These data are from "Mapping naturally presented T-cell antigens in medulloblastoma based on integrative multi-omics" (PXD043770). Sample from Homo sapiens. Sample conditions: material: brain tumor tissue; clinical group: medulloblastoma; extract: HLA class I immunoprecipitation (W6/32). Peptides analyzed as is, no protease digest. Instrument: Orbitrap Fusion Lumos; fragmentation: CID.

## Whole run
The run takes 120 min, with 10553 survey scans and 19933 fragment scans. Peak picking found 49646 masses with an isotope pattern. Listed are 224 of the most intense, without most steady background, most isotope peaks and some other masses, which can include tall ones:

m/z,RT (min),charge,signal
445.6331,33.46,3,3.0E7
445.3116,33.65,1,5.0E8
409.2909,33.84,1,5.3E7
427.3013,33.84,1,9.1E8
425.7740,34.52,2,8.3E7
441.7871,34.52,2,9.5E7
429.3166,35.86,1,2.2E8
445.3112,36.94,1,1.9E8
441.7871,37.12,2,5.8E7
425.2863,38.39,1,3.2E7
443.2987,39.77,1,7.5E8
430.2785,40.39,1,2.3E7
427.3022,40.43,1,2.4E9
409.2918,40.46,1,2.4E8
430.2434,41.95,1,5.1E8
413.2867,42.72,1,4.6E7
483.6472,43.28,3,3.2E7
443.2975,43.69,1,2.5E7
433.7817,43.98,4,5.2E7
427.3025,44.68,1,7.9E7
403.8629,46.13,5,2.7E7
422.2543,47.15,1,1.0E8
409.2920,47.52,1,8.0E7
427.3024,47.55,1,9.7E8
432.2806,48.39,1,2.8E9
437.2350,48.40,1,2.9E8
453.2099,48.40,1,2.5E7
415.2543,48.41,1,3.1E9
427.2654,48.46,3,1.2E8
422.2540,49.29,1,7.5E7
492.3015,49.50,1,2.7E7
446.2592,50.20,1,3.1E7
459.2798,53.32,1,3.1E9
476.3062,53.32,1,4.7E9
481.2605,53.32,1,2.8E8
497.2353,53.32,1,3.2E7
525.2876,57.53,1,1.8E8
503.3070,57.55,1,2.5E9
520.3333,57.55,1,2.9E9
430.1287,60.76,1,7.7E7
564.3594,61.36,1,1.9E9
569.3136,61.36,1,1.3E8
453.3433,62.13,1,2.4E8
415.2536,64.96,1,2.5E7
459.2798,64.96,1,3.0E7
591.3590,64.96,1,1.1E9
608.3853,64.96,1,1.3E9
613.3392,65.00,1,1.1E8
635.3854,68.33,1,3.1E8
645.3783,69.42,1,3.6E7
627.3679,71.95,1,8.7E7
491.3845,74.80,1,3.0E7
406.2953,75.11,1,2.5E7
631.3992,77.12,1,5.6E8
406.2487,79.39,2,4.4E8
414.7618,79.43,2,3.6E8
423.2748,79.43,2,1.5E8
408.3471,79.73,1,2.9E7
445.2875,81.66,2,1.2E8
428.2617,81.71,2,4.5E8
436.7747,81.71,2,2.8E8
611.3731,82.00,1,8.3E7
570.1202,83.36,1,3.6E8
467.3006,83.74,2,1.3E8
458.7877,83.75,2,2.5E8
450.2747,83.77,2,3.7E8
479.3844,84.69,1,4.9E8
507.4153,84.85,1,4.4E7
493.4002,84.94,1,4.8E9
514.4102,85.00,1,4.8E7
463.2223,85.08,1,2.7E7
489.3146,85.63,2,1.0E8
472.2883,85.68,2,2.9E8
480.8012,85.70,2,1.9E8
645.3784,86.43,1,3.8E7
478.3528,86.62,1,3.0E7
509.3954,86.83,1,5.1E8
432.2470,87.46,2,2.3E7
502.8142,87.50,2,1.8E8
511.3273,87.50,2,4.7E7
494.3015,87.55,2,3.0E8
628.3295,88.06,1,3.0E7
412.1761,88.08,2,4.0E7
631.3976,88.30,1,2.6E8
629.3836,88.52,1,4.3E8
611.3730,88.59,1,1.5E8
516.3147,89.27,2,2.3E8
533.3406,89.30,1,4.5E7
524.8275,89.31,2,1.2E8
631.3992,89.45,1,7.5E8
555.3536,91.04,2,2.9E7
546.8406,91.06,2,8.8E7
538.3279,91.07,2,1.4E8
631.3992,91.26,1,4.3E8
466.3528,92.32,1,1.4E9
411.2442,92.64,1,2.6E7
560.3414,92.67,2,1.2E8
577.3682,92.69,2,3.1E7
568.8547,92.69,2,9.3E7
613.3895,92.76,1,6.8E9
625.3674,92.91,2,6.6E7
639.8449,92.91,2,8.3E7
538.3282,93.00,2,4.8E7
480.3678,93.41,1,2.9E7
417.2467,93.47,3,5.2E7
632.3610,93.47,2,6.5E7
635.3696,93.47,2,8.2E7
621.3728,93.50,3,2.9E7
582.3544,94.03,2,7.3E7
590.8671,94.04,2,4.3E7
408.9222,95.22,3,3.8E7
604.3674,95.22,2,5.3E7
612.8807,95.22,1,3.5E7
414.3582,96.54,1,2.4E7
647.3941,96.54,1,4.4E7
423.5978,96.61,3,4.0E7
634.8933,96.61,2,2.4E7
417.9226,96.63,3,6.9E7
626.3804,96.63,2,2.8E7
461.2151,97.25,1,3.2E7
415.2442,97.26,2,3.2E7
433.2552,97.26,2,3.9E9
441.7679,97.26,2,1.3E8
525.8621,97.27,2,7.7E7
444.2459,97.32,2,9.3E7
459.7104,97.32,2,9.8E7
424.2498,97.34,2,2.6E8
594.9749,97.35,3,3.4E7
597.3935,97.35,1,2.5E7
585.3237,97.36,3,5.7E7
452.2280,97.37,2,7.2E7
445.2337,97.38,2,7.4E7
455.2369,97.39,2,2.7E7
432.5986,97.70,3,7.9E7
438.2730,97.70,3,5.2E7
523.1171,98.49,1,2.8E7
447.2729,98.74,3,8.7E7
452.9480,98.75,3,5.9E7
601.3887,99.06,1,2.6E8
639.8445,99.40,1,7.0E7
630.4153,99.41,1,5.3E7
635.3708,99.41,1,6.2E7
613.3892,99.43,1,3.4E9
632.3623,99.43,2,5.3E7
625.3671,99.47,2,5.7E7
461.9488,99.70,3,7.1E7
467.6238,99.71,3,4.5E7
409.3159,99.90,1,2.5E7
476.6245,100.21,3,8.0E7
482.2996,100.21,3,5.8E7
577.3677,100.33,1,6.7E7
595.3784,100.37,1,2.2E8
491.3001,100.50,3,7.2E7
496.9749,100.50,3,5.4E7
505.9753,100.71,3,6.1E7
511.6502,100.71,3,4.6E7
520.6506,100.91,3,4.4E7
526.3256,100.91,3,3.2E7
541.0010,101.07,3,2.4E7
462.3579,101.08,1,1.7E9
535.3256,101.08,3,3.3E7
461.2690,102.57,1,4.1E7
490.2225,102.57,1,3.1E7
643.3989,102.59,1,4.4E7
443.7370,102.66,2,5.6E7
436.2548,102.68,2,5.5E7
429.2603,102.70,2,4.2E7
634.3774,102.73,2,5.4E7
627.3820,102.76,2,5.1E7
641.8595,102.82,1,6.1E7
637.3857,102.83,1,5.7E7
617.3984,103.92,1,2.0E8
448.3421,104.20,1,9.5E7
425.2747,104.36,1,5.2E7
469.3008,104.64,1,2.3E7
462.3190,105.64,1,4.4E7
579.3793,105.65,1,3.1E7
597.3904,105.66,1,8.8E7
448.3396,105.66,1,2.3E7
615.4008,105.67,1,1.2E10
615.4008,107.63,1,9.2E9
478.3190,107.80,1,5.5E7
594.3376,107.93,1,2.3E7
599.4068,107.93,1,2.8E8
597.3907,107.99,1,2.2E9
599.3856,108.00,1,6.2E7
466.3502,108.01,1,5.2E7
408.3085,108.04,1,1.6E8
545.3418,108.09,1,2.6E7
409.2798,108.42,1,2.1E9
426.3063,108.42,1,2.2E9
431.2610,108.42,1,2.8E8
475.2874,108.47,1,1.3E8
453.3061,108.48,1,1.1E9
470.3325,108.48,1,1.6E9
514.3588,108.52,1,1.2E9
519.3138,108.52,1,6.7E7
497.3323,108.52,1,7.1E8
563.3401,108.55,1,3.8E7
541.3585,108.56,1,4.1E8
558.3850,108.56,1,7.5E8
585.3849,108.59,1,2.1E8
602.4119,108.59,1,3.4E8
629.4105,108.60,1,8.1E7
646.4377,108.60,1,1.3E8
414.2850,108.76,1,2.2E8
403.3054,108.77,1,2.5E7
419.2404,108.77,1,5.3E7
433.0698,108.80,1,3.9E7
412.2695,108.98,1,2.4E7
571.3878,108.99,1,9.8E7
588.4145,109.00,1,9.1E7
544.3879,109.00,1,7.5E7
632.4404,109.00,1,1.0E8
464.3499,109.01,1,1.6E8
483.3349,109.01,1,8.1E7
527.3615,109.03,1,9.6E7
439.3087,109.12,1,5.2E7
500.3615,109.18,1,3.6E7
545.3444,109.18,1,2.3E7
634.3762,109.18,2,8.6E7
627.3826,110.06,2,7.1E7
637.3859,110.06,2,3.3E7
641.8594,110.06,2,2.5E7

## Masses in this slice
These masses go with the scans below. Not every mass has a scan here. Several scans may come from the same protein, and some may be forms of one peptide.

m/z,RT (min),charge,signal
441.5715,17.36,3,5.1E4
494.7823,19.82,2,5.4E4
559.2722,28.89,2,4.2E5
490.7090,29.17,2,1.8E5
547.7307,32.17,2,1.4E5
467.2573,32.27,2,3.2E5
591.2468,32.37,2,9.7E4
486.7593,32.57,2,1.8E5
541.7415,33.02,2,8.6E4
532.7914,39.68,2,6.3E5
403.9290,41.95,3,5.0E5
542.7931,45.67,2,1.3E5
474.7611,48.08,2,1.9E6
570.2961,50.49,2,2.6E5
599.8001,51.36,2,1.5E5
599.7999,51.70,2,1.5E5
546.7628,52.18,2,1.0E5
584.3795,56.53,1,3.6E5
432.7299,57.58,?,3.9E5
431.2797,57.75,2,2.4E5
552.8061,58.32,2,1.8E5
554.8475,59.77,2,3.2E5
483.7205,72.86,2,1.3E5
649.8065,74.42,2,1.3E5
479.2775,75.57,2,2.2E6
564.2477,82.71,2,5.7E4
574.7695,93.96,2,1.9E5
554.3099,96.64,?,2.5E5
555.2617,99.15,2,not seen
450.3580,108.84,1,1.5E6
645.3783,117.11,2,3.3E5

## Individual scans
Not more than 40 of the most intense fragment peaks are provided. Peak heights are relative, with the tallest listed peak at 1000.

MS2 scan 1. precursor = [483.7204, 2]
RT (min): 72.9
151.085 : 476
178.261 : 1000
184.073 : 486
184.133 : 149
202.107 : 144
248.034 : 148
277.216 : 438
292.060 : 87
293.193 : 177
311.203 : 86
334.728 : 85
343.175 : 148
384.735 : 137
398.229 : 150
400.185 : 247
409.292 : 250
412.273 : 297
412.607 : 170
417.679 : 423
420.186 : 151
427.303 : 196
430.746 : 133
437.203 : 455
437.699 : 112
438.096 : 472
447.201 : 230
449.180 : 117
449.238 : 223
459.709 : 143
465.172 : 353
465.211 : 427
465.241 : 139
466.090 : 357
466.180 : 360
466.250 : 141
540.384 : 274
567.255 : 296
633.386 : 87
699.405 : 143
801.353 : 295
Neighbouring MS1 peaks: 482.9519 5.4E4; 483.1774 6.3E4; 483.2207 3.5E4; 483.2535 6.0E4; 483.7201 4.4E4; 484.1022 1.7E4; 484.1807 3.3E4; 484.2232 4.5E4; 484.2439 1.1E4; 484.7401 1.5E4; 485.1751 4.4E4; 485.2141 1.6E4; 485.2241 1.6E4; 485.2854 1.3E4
Peak identities:
400.185: y3
420.186: b5
567.255: b6
801.353: b8
Top candidate: AYGGAFYAF (confidence 0.90)

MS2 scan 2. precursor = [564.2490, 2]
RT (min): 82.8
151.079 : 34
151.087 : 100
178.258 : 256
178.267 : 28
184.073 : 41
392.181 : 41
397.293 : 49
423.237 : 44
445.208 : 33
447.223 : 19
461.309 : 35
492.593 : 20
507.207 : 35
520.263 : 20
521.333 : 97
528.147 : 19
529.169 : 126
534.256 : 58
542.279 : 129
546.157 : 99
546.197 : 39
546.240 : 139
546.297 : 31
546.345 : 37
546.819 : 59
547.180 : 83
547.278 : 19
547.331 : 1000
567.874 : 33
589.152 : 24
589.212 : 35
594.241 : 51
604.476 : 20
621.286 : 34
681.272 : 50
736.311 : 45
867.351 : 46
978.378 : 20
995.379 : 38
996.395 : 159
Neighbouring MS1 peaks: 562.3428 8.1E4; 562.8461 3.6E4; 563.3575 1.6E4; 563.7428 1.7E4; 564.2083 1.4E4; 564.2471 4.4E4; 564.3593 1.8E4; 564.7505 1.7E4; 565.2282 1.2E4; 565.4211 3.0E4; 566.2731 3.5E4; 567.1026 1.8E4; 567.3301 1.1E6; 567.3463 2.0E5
Peak identities:
392.181: b3
447.223: y3
507.207: b4
534.256: y4
594.241: b5
621.286: y5
681.272: b6
736.311: y6
867.351: b7
978.378: b8-H2O
996.395: b8
Top candidate: DYIDSSWEL (confidence 0.99)

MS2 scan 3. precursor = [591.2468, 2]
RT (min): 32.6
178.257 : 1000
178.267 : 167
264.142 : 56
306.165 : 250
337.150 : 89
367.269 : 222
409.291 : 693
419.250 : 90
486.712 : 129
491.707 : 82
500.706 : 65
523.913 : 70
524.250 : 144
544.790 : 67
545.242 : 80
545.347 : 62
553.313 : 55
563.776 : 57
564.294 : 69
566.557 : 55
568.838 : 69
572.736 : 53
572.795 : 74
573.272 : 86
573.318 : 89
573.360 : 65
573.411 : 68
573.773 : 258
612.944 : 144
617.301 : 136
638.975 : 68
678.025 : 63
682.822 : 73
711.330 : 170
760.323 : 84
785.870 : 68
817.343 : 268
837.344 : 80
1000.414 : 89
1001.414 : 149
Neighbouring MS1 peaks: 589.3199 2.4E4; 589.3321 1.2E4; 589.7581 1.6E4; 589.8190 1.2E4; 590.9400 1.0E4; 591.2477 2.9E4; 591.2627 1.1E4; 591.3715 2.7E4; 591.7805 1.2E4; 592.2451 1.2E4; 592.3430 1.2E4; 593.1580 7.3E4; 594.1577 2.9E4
Peak identities:
491.707: b10-H2O^2
500.706: b10^2
760.323: y6
817.343: y7
837.344: b9
1000.414: b10
Top candidate: SGGYGGSRDYY (confidence 0.90)

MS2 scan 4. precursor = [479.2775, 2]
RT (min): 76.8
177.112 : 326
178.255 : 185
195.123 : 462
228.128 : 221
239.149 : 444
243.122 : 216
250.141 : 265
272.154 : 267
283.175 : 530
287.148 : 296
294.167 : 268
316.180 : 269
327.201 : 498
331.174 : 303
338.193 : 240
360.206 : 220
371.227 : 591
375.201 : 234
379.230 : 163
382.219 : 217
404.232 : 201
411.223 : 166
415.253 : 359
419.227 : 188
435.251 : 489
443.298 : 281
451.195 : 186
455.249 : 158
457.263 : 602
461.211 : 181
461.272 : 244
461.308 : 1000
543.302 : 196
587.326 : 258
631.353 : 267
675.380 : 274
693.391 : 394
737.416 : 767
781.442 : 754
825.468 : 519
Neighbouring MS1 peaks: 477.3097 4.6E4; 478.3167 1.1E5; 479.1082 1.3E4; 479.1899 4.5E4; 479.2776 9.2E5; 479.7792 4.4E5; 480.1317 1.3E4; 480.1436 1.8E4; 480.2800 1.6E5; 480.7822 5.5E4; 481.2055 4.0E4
Peak identities: -
Top candidate: unknown

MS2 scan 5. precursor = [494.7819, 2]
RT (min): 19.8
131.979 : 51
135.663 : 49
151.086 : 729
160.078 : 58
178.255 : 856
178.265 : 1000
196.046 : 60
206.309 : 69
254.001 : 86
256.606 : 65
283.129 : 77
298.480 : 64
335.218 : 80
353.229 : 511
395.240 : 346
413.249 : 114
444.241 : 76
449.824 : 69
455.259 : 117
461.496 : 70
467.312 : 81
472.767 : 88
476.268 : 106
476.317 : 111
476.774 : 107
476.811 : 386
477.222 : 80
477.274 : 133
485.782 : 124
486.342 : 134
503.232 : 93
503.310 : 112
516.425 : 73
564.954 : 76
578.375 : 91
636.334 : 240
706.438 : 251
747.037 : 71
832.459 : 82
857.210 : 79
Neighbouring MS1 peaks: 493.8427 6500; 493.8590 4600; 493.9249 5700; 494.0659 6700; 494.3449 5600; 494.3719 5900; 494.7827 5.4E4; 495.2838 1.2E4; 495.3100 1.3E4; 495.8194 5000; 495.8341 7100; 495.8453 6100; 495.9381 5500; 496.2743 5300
Peak identities:
283.129: y2
335.218: b3-H2O
353.229: b3
395.240: b8-H2O^2
455.259: PKGAT internal
485.782: prec-H2O^2
578.375: b5
636.334: y6
706.438: b7
832.459: y8
Top candidate: RPVPKGATY (confidence 0.99)

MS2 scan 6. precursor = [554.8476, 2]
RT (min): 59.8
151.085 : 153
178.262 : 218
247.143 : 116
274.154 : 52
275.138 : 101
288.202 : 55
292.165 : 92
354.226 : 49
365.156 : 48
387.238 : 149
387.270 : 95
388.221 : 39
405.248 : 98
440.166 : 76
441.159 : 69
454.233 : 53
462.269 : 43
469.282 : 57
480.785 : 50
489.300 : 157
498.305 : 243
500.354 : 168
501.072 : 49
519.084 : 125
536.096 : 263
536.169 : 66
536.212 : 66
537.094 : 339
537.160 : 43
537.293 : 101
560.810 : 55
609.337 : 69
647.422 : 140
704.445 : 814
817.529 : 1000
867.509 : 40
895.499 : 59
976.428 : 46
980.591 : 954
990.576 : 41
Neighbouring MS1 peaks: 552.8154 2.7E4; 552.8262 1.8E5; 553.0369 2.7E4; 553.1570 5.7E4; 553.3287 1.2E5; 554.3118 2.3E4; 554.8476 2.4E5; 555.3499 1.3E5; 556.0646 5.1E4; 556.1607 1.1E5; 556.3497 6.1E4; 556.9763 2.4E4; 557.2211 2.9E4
Peak identities:
274.154: b2-H2O
275.138: b2-NH3
288.202: y2
292.165: b2
387.238: b3-H2O
387.270: y3
388.221: b3-NH3
405.248: b3
462.269: b4
480.785: b8-NH3^2
489.300: b8^2
500.354: y4
609.337: b5
647.422: y5
704.445: y6
817.529: y7
980.591: y8
Top candidate: KYIGFLVRL (confidence 0.99)

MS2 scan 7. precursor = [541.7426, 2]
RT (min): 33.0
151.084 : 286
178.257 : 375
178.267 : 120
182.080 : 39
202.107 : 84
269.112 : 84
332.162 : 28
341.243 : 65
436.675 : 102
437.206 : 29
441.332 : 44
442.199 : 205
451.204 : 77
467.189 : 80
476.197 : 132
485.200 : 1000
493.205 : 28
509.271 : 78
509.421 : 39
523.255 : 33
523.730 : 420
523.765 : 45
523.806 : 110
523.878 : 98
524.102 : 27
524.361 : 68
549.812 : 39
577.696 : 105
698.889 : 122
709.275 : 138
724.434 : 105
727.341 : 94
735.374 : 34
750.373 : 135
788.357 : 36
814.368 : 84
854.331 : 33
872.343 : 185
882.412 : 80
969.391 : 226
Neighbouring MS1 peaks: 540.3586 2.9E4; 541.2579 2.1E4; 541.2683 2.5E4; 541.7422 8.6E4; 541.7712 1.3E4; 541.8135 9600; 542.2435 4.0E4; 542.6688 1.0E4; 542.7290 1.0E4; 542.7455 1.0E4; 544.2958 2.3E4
Peak identities:
182.080: y1
269.112: y2
436.675: y7^2
442.199: b8-H2O^2
451.204: b8^2
476.197: y8-H2O^2
485.200: y8^2
493.205: y4
709.275: y6
727.341: b6
814.368: b7
854.331: y7-H2O
872.343: y7
969.391: y8
Top candidate: IPYSEHSSY (confidence 0.99)

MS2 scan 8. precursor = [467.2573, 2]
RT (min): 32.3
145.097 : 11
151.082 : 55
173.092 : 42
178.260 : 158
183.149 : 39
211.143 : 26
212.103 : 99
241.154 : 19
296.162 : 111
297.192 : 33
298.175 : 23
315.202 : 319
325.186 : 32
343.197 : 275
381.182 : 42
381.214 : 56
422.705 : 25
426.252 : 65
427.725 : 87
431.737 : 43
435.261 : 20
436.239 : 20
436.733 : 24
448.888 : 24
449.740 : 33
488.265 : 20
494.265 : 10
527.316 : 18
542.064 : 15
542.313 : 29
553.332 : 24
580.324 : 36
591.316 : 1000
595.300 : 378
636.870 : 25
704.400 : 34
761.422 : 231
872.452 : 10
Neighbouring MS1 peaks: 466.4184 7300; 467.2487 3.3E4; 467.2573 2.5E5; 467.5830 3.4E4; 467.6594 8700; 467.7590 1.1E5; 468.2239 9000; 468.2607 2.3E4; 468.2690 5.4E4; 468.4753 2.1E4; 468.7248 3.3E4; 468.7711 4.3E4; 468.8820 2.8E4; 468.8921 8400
Peak identities:
145.097: a2
173.092: b2
183.149: LP-CO internal
211.143: LP internal
212.103: b3-H2O
296.162: y5^2
298.175: PIS internal
315.202: a4
325.186: b4-H2O
343.197: b4
381.182: y3
381.214: y7^2
431.737: y8^2
494.265: y4
527.316: y5-CH4SO
553.332: b6
591.316: y5
704.400: y6
761.422: y7
Top candidate: ATGLPISM(ox)K (confidence 0.99)

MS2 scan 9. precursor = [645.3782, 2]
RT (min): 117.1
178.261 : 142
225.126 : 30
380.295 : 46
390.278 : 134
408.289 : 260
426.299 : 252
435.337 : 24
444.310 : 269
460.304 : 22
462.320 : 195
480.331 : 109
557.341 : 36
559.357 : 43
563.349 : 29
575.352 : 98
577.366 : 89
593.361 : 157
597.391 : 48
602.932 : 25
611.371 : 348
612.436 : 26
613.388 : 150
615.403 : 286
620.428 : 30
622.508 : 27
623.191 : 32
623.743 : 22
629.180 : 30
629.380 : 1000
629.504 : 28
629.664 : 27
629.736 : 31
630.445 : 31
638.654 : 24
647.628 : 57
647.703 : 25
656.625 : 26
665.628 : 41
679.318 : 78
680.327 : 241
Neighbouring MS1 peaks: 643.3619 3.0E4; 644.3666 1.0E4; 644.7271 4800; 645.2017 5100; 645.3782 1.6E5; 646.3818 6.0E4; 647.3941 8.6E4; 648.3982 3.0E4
Peak identities: -
Top candidate: no confident match

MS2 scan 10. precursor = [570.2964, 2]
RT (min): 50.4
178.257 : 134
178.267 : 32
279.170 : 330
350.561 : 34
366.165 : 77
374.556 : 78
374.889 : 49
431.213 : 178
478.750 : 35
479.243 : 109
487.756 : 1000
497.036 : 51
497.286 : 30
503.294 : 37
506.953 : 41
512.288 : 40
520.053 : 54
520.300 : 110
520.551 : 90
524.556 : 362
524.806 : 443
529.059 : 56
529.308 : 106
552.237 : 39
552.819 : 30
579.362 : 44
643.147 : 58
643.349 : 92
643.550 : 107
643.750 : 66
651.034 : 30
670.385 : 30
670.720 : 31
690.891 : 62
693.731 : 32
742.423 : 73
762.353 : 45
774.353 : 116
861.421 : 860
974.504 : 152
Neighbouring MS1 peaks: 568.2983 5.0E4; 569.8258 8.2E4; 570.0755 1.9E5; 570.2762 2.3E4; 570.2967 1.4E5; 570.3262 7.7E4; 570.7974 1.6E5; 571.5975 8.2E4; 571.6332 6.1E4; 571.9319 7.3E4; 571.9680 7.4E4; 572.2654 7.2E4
Peak identities:
279.170: y2
431.213: b7^2
478.750: b8-H2O^2
479.243: b8-NH3^2
487.756: b8^2
762.353: b6
861.421: b7
974.504: b8
Top candidate: RYQDQAVLF (confidence 0.50) / SSHHELAVLF (confidence 0.40)
Different peptides fit this precursor.

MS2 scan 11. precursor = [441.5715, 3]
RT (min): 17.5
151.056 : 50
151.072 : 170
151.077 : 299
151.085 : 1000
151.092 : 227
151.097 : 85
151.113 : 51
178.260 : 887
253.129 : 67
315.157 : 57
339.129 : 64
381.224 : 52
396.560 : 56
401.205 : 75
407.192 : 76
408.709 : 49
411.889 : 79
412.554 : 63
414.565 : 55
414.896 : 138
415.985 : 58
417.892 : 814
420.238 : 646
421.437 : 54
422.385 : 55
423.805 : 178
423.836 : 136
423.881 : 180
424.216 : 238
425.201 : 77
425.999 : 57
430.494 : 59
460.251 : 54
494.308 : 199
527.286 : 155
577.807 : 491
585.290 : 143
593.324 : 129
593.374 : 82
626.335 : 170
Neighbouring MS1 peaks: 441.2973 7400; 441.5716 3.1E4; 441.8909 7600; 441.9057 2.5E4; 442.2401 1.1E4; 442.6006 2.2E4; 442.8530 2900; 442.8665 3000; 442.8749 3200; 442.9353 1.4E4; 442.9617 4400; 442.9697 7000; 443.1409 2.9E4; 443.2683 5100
Peak identities:
151.085: b2-H2O
253.129: y2
381.224: y3
417.892: y11^3
420.238: prec-CH4SO^3
494.308: y4
577.807: y10^2
593.374: y5
626.335: y11^2
Top candidate: APSRNGM(ox)VLKPH (confidence 0.99)

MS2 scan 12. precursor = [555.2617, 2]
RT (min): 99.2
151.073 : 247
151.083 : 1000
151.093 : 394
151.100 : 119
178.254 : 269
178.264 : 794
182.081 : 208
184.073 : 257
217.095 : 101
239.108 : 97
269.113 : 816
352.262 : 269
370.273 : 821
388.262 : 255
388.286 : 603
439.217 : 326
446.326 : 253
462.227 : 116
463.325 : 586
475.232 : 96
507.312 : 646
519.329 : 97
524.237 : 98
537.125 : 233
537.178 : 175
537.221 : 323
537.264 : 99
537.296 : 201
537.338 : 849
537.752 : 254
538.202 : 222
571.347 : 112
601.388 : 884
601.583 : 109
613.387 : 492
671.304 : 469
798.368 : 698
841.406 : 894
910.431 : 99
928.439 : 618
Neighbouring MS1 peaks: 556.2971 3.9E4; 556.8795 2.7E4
Peak identities:
182.081: y1
269.113: y2
439.217: y4
524.237: b5
671.304: b6
798.368: y7
841.406: b8
910.431: b9-H2O
928.439: b9
Top candidate: (pyro)-QSLPDFGISY (confidence 0.99)

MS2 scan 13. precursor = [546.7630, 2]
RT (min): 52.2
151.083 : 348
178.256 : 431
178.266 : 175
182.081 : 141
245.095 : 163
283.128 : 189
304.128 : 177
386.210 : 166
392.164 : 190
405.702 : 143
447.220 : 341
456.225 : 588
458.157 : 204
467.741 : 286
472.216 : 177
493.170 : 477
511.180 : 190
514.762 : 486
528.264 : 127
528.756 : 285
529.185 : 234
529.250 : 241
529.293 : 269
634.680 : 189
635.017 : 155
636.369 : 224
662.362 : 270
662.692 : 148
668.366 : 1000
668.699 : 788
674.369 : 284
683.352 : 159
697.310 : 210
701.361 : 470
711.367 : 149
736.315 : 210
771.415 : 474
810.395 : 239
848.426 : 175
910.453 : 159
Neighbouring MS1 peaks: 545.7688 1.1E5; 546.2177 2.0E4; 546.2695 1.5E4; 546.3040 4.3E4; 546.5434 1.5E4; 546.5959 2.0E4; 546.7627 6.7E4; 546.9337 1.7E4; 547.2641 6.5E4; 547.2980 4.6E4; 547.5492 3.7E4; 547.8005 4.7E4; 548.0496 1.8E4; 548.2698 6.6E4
Peak identities:
182.081: y1
245.095: b2
283.128: y2
392.164: b3
405.702: b7^2
447.220: b8-H2O^2
456.225: b8^2
514.762: prec-CH4SO^2
683.352: y6-H2O
697.310: b6
701.361: y6
810.395: b7
848.426: y7
Top candidate: M(ox)PFPAHLTY (confidence 0.99)

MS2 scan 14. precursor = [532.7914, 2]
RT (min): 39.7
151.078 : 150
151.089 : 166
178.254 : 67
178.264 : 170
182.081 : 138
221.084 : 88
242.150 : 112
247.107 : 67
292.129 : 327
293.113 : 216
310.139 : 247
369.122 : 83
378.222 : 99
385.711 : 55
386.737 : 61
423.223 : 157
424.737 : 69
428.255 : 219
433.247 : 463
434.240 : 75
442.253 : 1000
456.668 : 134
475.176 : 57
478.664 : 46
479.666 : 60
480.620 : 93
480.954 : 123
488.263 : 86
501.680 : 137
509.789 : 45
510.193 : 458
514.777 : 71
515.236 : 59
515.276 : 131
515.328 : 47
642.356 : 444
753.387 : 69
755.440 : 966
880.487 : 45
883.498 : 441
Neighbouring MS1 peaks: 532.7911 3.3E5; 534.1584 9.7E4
Peak identities:
182.081: y1
242.150: IQ internal
292.129: y2-H2O
293.113: y2-NH3
310.139: y2
378.222: b7^2
423.223: y3
433.247: b8-H2O^2
442.253: b8^2
642.356: b6
755.440: b7
880.487: y7
883.498: b8
Top candidate: SPSRTIIQY (confidence 0.99)

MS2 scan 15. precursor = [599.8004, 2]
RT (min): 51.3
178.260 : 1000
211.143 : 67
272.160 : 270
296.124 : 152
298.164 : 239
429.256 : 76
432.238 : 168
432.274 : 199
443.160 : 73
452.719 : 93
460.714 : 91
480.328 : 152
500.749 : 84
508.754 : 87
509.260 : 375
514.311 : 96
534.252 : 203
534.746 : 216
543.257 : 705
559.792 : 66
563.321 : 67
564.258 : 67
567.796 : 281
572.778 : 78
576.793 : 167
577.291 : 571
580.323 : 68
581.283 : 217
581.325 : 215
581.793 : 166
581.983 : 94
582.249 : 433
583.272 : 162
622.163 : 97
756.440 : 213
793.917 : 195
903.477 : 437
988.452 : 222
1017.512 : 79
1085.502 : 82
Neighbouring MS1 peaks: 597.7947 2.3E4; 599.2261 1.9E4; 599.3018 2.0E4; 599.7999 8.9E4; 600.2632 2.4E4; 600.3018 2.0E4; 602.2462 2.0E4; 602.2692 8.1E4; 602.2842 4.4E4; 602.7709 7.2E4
Peak identities:
211.143: b2
296.124: y2
443.160: y3
480.328: b4
500.749: b8-NH3^2
509.260: b8^2
534.252: y8-H2O^2
534.746: y8-NH3^2
543.257: y8^2
567.796: prec-CH4SO^2
756.440: b6
903.477: b7
988.452: y7
1017.512: b8
1085.502: y8
Top candidate: IPIREFM(ox)NY (confidence 0.99)

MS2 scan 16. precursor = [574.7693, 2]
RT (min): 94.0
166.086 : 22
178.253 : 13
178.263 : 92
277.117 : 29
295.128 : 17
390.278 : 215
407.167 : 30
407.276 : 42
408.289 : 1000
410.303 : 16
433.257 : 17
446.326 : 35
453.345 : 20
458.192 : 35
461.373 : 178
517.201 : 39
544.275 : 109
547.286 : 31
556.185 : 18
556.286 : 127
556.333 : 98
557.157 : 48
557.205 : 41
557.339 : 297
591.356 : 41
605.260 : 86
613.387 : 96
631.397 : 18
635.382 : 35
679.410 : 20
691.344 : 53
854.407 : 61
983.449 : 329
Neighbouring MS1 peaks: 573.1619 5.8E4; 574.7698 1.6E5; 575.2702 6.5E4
Peak identities:
166.086: y1
277.117: y2-H2O
295.128: y2
458.192: y3
544.275: b5
605.260: y4
691.344: b6
854.407: b7
983.449: b8
Top candidate: FPEGLFYEF (confidence 0.99)

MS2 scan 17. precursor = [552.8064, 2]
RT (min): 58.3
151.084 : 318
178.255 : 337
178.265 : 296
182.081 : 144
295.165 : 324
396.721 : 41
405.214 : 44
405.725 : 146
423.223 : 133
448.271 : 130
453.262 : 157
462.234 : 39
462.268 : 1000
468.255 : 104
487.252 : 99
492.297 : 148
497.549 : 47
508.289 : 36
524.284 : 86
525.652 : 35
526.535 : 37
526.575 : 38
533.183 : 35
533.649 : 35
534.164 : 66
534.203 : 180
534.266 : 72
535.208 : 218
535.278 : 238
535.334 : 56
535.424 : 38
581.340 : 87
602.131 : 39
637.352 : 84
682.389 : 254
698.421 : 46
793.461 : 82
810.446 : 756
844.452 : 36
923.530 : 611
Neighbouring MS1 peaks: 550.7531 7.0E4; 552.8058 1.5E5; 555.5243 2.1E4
Peak identities:
182.081: y1
295.165: y2
396.721: b7-H2O^2
405.214: y3-H2O
405.725: b7^2
423.223: y3
453.262: b8-H2O^2
462.268: b8^2
468.255: b4
581.340: b5
637.352: y5
682.389: b6
793.461: y6
810.446: b7
923.530: b8
Top candidate: DPVRLTQLY (confidence 0.99)

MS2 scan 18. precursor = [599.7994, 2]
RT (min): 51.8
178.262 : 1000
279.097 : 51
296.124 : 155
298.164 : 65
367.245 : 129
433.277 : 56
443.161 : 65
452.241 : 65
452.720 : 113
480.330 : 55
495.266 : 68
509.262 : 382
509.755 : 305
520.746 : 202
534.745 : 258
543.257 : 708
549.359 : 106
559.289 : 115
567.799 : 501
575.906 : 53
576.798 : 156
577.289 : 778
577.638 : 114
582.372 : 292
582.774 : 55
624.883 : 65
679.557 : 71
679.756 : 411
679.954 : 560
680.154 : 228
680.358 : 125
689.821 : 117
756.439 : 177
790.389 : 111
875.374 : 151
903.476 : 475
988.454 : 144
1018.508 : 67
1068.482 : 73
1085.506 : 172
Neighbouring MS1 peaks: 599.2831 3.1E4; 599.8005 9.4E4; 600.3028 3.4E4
Same precursor as scan 15. The peaks in common include that scan's b6, b7, b8^2, y2, y3, y7, y8 and y8^2.
Peak identities:
279.097: y2-NH3
296.124: y2
367.245: PIR internal
443.161: y3
452.241: b7^2
480.330: b4
509.262: b8^2
534.745: y8-NH3^2
543.257: y8^2
567.799: prec-CH4SO^2
756.439: b6
790.389: PIREFM(ox) internal
875.374: y6
903.476: b7
988.454: y7
1068.482: y8-NH3
1085.506: y8
Top candidate: IPIREFM(ox)NY (confidence 0.99)

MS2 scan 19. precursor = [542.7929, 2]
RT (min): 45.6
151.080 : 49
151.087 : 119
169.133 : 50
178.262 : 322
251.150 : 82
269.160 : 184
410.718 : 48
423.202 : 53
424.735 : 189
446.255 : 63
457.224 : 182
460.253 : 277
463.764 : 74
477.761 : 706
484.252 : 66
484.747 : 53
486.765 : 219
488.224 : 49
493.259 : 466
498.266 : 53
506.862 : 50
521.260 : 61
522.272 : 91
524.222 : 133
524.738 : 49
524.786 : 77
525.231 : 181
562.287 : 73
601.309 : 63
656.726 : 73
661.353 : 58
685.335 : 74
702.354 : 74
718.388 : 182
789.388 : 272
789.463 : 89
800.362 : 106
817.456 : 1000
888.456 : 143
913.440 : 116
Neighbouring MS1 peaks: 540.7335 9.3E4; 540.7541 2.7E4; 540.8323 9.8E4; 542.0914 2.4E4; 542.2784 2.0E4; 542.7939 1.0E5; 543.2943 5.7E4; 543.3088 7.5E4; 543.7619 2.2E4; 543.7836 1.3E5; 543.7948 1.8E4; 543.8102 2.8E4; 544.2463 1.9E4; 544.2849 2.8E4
Peak identities:
169.133: a2
424.735: b8^2
460.253: b9^2
484.252: y9-H2O^2
484.747: y9-NH3^2
488.224: y4
493.259: y9^2
601.309: y5
685.335: y6-NH3
702.354: y6
789.388: y7
888.456: y8
Top candidate: VPVSTINHAF (confidence 0.99)
Likely interfering peptide: AVLDYVM(ox)TR (2+, m/z 542.28): y3 423.202, y4 522.272, b5 562.287, b6 661.353, y6 800.362, y7 913.440

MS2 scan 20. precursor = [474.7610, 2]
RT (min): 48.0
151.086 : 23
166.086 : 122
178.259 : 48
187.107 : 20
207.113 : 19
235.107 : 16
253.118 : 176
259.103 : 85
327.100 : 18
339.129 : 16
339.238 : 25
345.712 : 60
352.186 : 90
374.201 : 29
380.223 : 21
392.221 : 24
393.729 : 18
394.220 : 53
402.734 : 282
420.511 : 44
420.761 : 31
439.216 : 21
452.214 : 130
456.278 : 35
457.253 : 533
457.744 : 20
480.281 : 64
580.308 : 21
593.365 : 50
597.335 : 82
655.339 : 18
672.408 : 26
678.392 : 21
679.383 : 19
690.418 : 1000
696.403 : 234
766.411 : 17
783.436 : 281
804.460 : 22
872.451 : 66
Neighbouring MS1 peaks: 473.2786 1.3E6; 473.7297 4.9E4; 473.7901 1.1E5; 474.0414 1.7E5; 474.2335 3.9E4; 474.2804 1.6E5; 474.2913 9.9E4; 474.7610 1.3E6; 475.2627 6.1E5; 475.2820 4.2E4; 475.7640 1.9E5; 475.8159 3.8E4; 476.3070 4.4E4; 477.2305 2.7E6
Peak identities:
166.086: y1
187.107: VS internal
235.107: y2-H2O
253.118: y2
259.103: b3
339.129: b4-NH3
339.238: PIK internal
345.712: y6^2
352.186: y3
392.221: b8^2
393.729: y7-H2O^2
394.220: y7-NH3^2
402.734: y7^2
452.214: b5-NH3
480.281: y4
580.308: b6-NH3
593.365: y5
597.335: b6
672.408: y6-H2O
678.392: b7-H2O
690.418: y6
696.403: b7
766.411: b8-NH3
783.436: b8
804.460: y7
Top candidate: SGNPIKVSF (confidence 0.99)

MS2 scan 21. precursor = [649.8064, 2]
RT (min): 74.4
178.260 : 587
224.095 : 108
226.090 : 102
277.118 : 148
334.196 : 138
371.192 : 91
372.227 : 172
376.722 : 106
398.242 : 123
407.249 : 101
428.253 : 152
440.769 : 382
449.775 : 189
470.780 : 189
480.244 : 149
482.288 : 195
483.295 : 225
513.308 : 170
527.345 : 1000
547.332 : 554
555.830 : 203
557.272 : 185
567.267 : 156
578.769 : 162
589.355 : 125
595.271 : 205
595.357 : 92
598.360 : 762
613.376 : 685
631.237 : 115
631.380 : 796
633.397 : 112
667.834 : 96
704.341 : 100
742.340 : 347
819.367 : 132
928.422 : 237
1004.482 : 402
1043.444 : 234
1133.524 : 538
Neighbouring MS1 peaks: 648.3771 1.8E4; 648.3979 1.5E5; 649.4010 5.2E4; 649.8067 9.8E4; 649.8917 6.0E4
Peak identities:
277.118: y2-H2O
371.192: b4
480.244: y4
557.272: b5
567.267: b10^2
578.769: y9^2
595.271: y5
704.341: b6
742.340: y6
819.367: b7
928.422: y7
1004.482: b9
1043.444: y8
1133.524: b10
Top candidate: AAIDWFDGKEF (confidence 0.99)

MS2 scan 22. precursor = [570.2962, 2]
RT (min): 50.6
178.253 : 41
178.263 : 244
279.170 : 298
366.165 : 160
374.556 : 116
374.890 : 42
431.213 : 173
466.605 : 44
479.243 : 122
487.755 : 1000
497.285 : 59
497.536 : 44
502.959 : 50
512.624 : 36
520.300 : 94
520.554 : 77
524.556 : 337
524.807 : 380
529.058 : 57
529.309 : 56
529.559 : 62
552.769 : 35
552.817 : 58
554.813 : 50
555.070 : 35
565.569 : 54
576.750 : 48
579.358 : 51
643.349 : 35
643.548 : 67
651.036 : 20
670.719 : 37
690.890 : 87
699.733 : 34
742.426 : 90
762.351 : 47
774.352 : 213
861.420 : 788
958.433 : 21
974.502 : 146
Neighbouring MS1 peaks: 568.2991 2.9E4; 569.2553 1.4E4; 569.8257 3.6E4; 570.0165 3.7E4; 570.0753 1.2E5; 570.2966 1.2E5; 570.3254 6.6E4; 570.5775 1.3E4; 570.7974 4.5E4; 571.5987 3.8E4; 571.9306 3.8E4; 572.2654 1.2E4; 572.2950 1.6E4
Peak identities:
279.170: y2
431.213: b7^2
479.243: b8-NH3^2
487.755: b8^2
762.351: b6
861.420: b7
974.502: b8
Top candidate: RYQDQAVLF (confidence 0.55) / SSHHELAVLF (confidence 0.35)
Different peptides fit this precursor.

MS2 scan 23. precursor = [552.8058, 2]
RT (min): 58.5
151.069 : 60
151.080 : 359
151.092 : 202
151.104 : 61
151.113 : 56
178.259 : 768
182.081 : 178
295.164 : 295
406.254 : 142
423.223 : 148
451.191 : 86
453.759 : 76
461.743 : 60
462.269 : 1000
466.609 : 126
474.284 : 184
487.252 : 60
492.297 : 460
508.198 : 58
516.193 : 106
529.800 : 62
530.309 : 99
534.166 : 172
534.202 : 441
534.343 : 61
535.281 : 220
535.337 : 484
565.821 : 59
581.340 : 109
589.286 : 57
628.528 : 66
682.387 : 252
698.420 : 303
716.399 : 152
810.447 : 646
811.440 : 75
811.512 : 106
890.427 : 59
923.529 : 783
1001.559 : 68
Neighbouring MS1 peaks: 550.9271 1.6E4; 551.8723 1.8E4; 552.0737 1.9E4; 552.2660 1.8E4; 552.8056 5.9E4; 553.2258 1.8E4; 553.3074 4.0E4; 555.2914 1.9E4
Same precursor as scan 17 and at about the same time. Shared peaks include that scan's b5, b6, b7, b8, b8^2, y1, y2 and y3.
Peak identities:
182.081: y1
295.164: y2
423.223: y3
453.759: b8-NH3^2
462.269: b8^2
581.340: b5
682.387: b6
810.447: b7
923.529: b8
Top candidate: DPVRLTQLY (confidence 0.99)

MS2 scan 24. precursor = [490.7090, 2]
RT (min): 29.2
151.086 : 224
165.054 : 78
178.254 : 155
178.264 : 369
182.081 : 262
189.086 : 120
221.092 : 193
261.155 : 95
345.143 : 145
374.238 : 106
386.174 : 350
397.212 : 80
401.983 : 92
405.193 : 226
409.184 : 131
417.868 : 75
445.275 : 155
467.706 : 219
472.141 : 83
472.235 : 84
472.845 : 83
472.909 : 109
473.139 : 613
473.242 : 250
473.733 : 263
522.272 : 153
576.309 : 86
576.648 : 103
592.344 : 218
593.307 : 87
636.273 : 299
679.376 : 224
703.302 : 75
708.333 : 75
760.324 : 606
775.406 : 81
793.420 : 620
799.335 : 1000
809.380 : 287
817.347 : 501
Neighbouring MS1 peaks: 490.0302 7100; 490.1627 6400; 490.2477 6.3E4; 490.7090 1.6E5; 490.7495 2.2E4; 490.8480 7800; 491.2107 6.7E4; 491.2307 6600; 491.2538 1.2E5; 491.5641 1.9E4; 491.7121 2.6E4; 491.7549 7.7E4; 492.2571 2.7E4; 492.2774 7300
Against scan 3, the neutral mass is about 201.08 Da lighter. Shared peaks include scan 3's y6 and y7. Moved by the same mass: scan 3's b9 to 636.273 (b6 here), b10 to 799.335 (b7 here).
Peak identities:
182.081: y1
221.092: b2
345.143: y2
636.273: b6
703.302: y5
760.324: y6
799.335: b7
817.347: y7
Top candidate: YGGSRDYY (confidence 0.99)
Likely interfering peptide: STNSFALNK (2+, m/z 491.25): b2 189.086, y2 261.155, y3 374.238, y4 445.275, y5 592.344, y6 679.376, y7 793.420

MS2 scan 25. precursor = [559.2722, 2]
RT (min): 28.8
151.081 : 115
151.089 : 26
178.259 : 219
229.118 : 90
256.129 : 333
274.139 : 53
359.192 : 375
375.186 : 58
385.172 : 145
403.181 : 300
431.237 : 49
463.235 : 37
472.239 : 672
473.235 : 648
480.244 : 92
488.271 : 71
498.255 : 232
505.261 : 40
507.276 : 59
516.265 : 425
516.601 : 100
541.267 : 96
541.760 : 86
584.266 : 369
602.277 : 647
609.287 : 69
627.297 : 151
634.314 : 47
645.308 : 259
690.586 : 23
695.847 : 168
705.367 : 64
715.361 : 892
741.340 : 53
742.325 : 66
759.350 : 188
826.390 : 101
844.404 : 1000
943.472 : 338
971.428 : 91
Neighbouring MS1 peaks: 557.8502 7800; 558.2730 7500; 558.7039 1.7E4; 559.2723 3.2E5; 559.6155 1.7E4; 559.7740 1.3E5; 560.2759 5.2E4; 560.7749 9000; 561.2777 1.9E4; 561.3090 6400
Peak identities:
256.129: y3-H2O
274.139: y3
385.172: y4-H2O
403.181: y4
473.235: b5
498.255: y5-H2O
516.265: y5
584.266: b6-H2O
602.277: b6
627.297: y6-H2O
645.308: y6
715.361: b7
826.390: b8-H2O
844.404: b8
943.472: y9
Top candidate: SSLQGELEPAS (confidence 0.98)

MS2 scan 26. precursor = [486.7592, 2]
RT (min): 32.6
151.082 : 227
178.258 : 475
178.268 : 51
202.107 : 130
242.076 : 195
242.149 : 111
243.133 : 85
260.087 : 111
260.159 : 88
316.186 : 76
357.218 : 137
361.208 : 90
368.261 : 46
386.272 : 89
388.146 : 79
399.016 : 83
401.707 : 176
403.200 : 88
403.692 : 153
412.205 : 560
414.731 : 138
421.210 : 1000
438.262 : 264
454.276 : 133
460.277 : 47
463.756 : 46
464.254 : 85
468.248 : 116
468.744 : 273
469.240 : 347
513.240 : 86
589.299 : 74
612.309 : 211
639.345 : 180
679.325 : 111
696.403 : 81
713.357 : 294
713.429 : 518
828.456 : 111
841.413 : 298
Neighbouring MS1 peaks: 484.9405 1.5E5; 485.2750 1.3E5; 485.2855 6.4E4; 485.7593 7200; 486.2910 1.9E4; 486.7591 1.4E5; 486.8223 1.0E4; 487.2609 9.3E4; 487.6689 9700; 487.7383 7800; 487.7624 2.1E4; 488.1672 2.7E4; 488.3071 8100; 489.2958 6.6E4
Peak identities:
242.076: b3-H2O
242.149: y2-H2O
243.133: y2-NH3
260.087: b3
260.159: y2
357.218: y6^2
361.208: y3
412.205: b8-H2O^2
414.731: y7^2
421.210: b8^2
454.276: PRVT internal
460.277: y4
513.240: b5
612.309: b6
696.403: y6-NH3
713.357: b7
713.429: y6
828.456: y7
841.413: b8
Top candidate: GSDPRVTQL (confidence 0.99)

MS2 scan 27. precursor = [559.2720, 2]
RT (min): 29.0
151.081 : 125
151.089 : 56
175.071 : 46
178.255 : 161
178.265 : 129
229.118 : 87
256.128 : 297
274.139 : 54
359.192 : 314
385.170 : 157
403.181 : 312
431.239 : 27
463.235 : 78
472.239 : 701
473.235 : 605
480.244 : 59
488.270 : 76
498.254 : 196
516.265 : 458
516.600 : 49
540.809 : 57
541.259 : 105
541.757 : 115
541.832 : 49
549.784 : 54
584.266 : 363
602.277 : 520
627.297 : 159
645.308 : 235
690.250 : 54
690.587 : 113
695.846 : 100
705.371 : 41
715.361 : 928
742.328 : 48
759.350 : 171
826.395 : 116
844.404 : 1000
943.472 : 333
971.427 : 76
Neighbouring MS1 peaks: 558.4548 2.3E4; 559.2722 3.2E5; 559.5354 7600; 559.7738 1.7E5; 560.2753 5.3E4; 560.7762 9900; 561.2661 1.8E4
The same precursor as scan 25 and at about the same time. Shared peaks include scan 25's b6, b7, b8, y3, y4, y5, y6 and y9.
Peak identities:
175.071: b2
256.128: y3-H2O
274.139: y3
385.170: y4-H2O
403.181: y4
473.235: b5
498.254: y5-H2O
516.265: y5
584.266: b6-H2O
602.277: b6
627.297: y6-H2O
645.308: y6
715.361: b7
826.395: b8-H2O
844.404: b8
943.472: y9
Top candidate: SSLQGELEPAS (confidence 0.98)

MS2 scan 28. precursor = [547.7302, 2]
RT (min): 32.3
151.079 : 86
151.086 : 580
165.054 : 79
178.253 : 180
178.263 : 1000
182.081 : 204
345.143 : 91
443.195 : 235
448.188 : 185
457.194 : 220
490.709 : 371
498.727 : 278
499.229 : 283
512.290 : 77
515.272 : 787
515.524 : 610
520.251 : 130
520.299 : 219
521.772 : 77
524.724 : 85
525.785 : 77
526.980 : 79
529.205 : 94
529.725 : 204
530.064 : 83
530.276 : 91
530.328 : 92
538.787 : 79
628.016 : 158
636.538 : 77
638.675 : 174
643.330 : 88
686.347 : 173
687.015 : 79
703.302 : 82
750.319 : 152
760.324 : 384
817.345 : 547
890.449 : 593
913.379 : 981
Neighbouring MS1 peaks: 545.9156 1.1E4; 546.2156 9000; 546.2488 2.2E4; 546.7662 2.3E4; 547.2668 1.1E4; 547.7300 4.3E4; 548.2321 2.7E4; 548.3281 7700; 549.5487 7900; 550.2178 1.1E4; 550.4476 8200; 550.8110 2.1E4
Relative to scan 3, the neutral mass is about 87.03 Da lighter. The peaks in common include that scan's y6 and y7. Shifted by that mass, divided by the ion's charge: scan 3's b9 to 750.319 (b8 here), b10 to 913.379 (b9 here), b10^2 to 457.194 (b9^2 here).
Peak identities:
182.081: y1
345.143: y2
448.188: b9-H2O^2
457.194: b9^2
490.709: y8^2
703.302: y5
750.319: b8
760.324: y6
817.345: y7
913.379: b9
Top candidate: GGYGGSRDYY (confidence 0.99)

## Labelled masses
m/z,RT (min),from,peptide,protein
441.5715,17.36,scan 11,APSRNGM(ox)VLKPH,RPL13
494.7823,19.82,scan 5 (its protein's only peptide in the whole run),RPVPKGATY,RPL15 (rests on one peptide)
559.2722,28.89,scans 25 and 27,SSLQGELEPAS,LYST
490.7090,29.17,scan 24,YGGSRDYY,CIRBP
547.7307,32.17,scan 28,GGYGGSRDYY,CIRBP
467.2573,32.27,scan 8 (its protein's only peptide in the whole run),ATGLPISM(ox)K,CD40LG (rests on one peptide)
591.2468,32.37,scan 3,SGGYGGSRDYY,CIRBP
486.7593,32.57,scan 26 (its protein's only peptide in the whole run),GSDPRVTQL,RILPL2 (rests on one peptide)
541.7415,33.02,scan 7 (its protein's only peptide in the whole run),IPYSEHSSY,DCLRE1A (rests on one peptide)
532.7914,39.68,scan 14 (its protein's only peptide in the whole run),SPSRTIIQY,MTHFR (rests on one peptide)
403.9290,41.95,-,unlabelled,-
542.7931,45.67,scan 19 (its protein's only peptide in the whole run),VPVSTINHAF,TACC1 (rests on one peptide)
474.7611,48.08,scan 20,SGNPIKVSF,FUS
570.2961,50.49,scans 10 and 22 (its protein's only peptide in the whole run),RYQDQAVLF (uncertain),"GP6, if the peptide is right (rests on one peptide)"
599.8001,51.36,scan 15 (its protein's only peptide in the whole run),IPIREFM(ox)NY,PDE3A (rests on one peptide)
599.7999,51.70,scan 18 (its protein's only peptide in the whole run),IPIREFM(ox)NY,PDE3A (rests on one peptide)
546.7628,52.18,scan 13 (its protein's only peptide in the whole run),M(ox)PFPAHLTY,C2CD5 (rests on one peptide)
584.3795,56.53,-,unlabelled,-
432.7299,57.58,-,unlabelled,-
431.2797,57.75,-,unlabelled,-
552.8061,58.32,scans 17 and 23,DPVRLTQLY,FERMT3
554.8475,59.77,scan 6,KYIGFLVRL,LYL1
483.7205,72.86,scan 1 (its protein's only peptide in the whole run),AYGGAFYAF,L3HYPDH (rests on one peptide)
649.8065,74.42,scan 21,AAIDWFDGKEF,FUS (or a close relative)
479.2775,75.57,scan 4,"likely an ethoxylated polymer, one of a series 44.026 Da apart in neutral mass",-
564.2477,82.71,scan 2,DYIDSSWEL,FERMT3
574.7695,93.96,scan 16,FPEGLFYEF,LIMS1 (or a close relative)
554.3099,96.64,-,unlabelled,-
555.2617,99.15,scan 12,(pyro)-QSLPDFGISY,FERMT3
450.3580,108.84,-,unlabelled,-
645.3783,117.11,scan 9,unlabelled,-

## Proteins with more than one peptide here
- Scans 2, 12, 17 and 23: 3 peptides of Fermitin family homolog 3 (FERMT3, Q86UX7). These scans cover residues 10-18, 264-272 and 548-557 of its 667 residues.
- Scans 3, 24 and 28: 3 peptides of Cold-inducible RNA-binding protein (CIRBP, Q14011). These scans cover residues 132-142 of its 172 residues.
- Scans 20 and 21: 2 peptides of RNA-binding protein FUS (FUS, P35637). These scans cover residues 349-368 of its 526 residues. 1 of the peptides could also come from a close relative.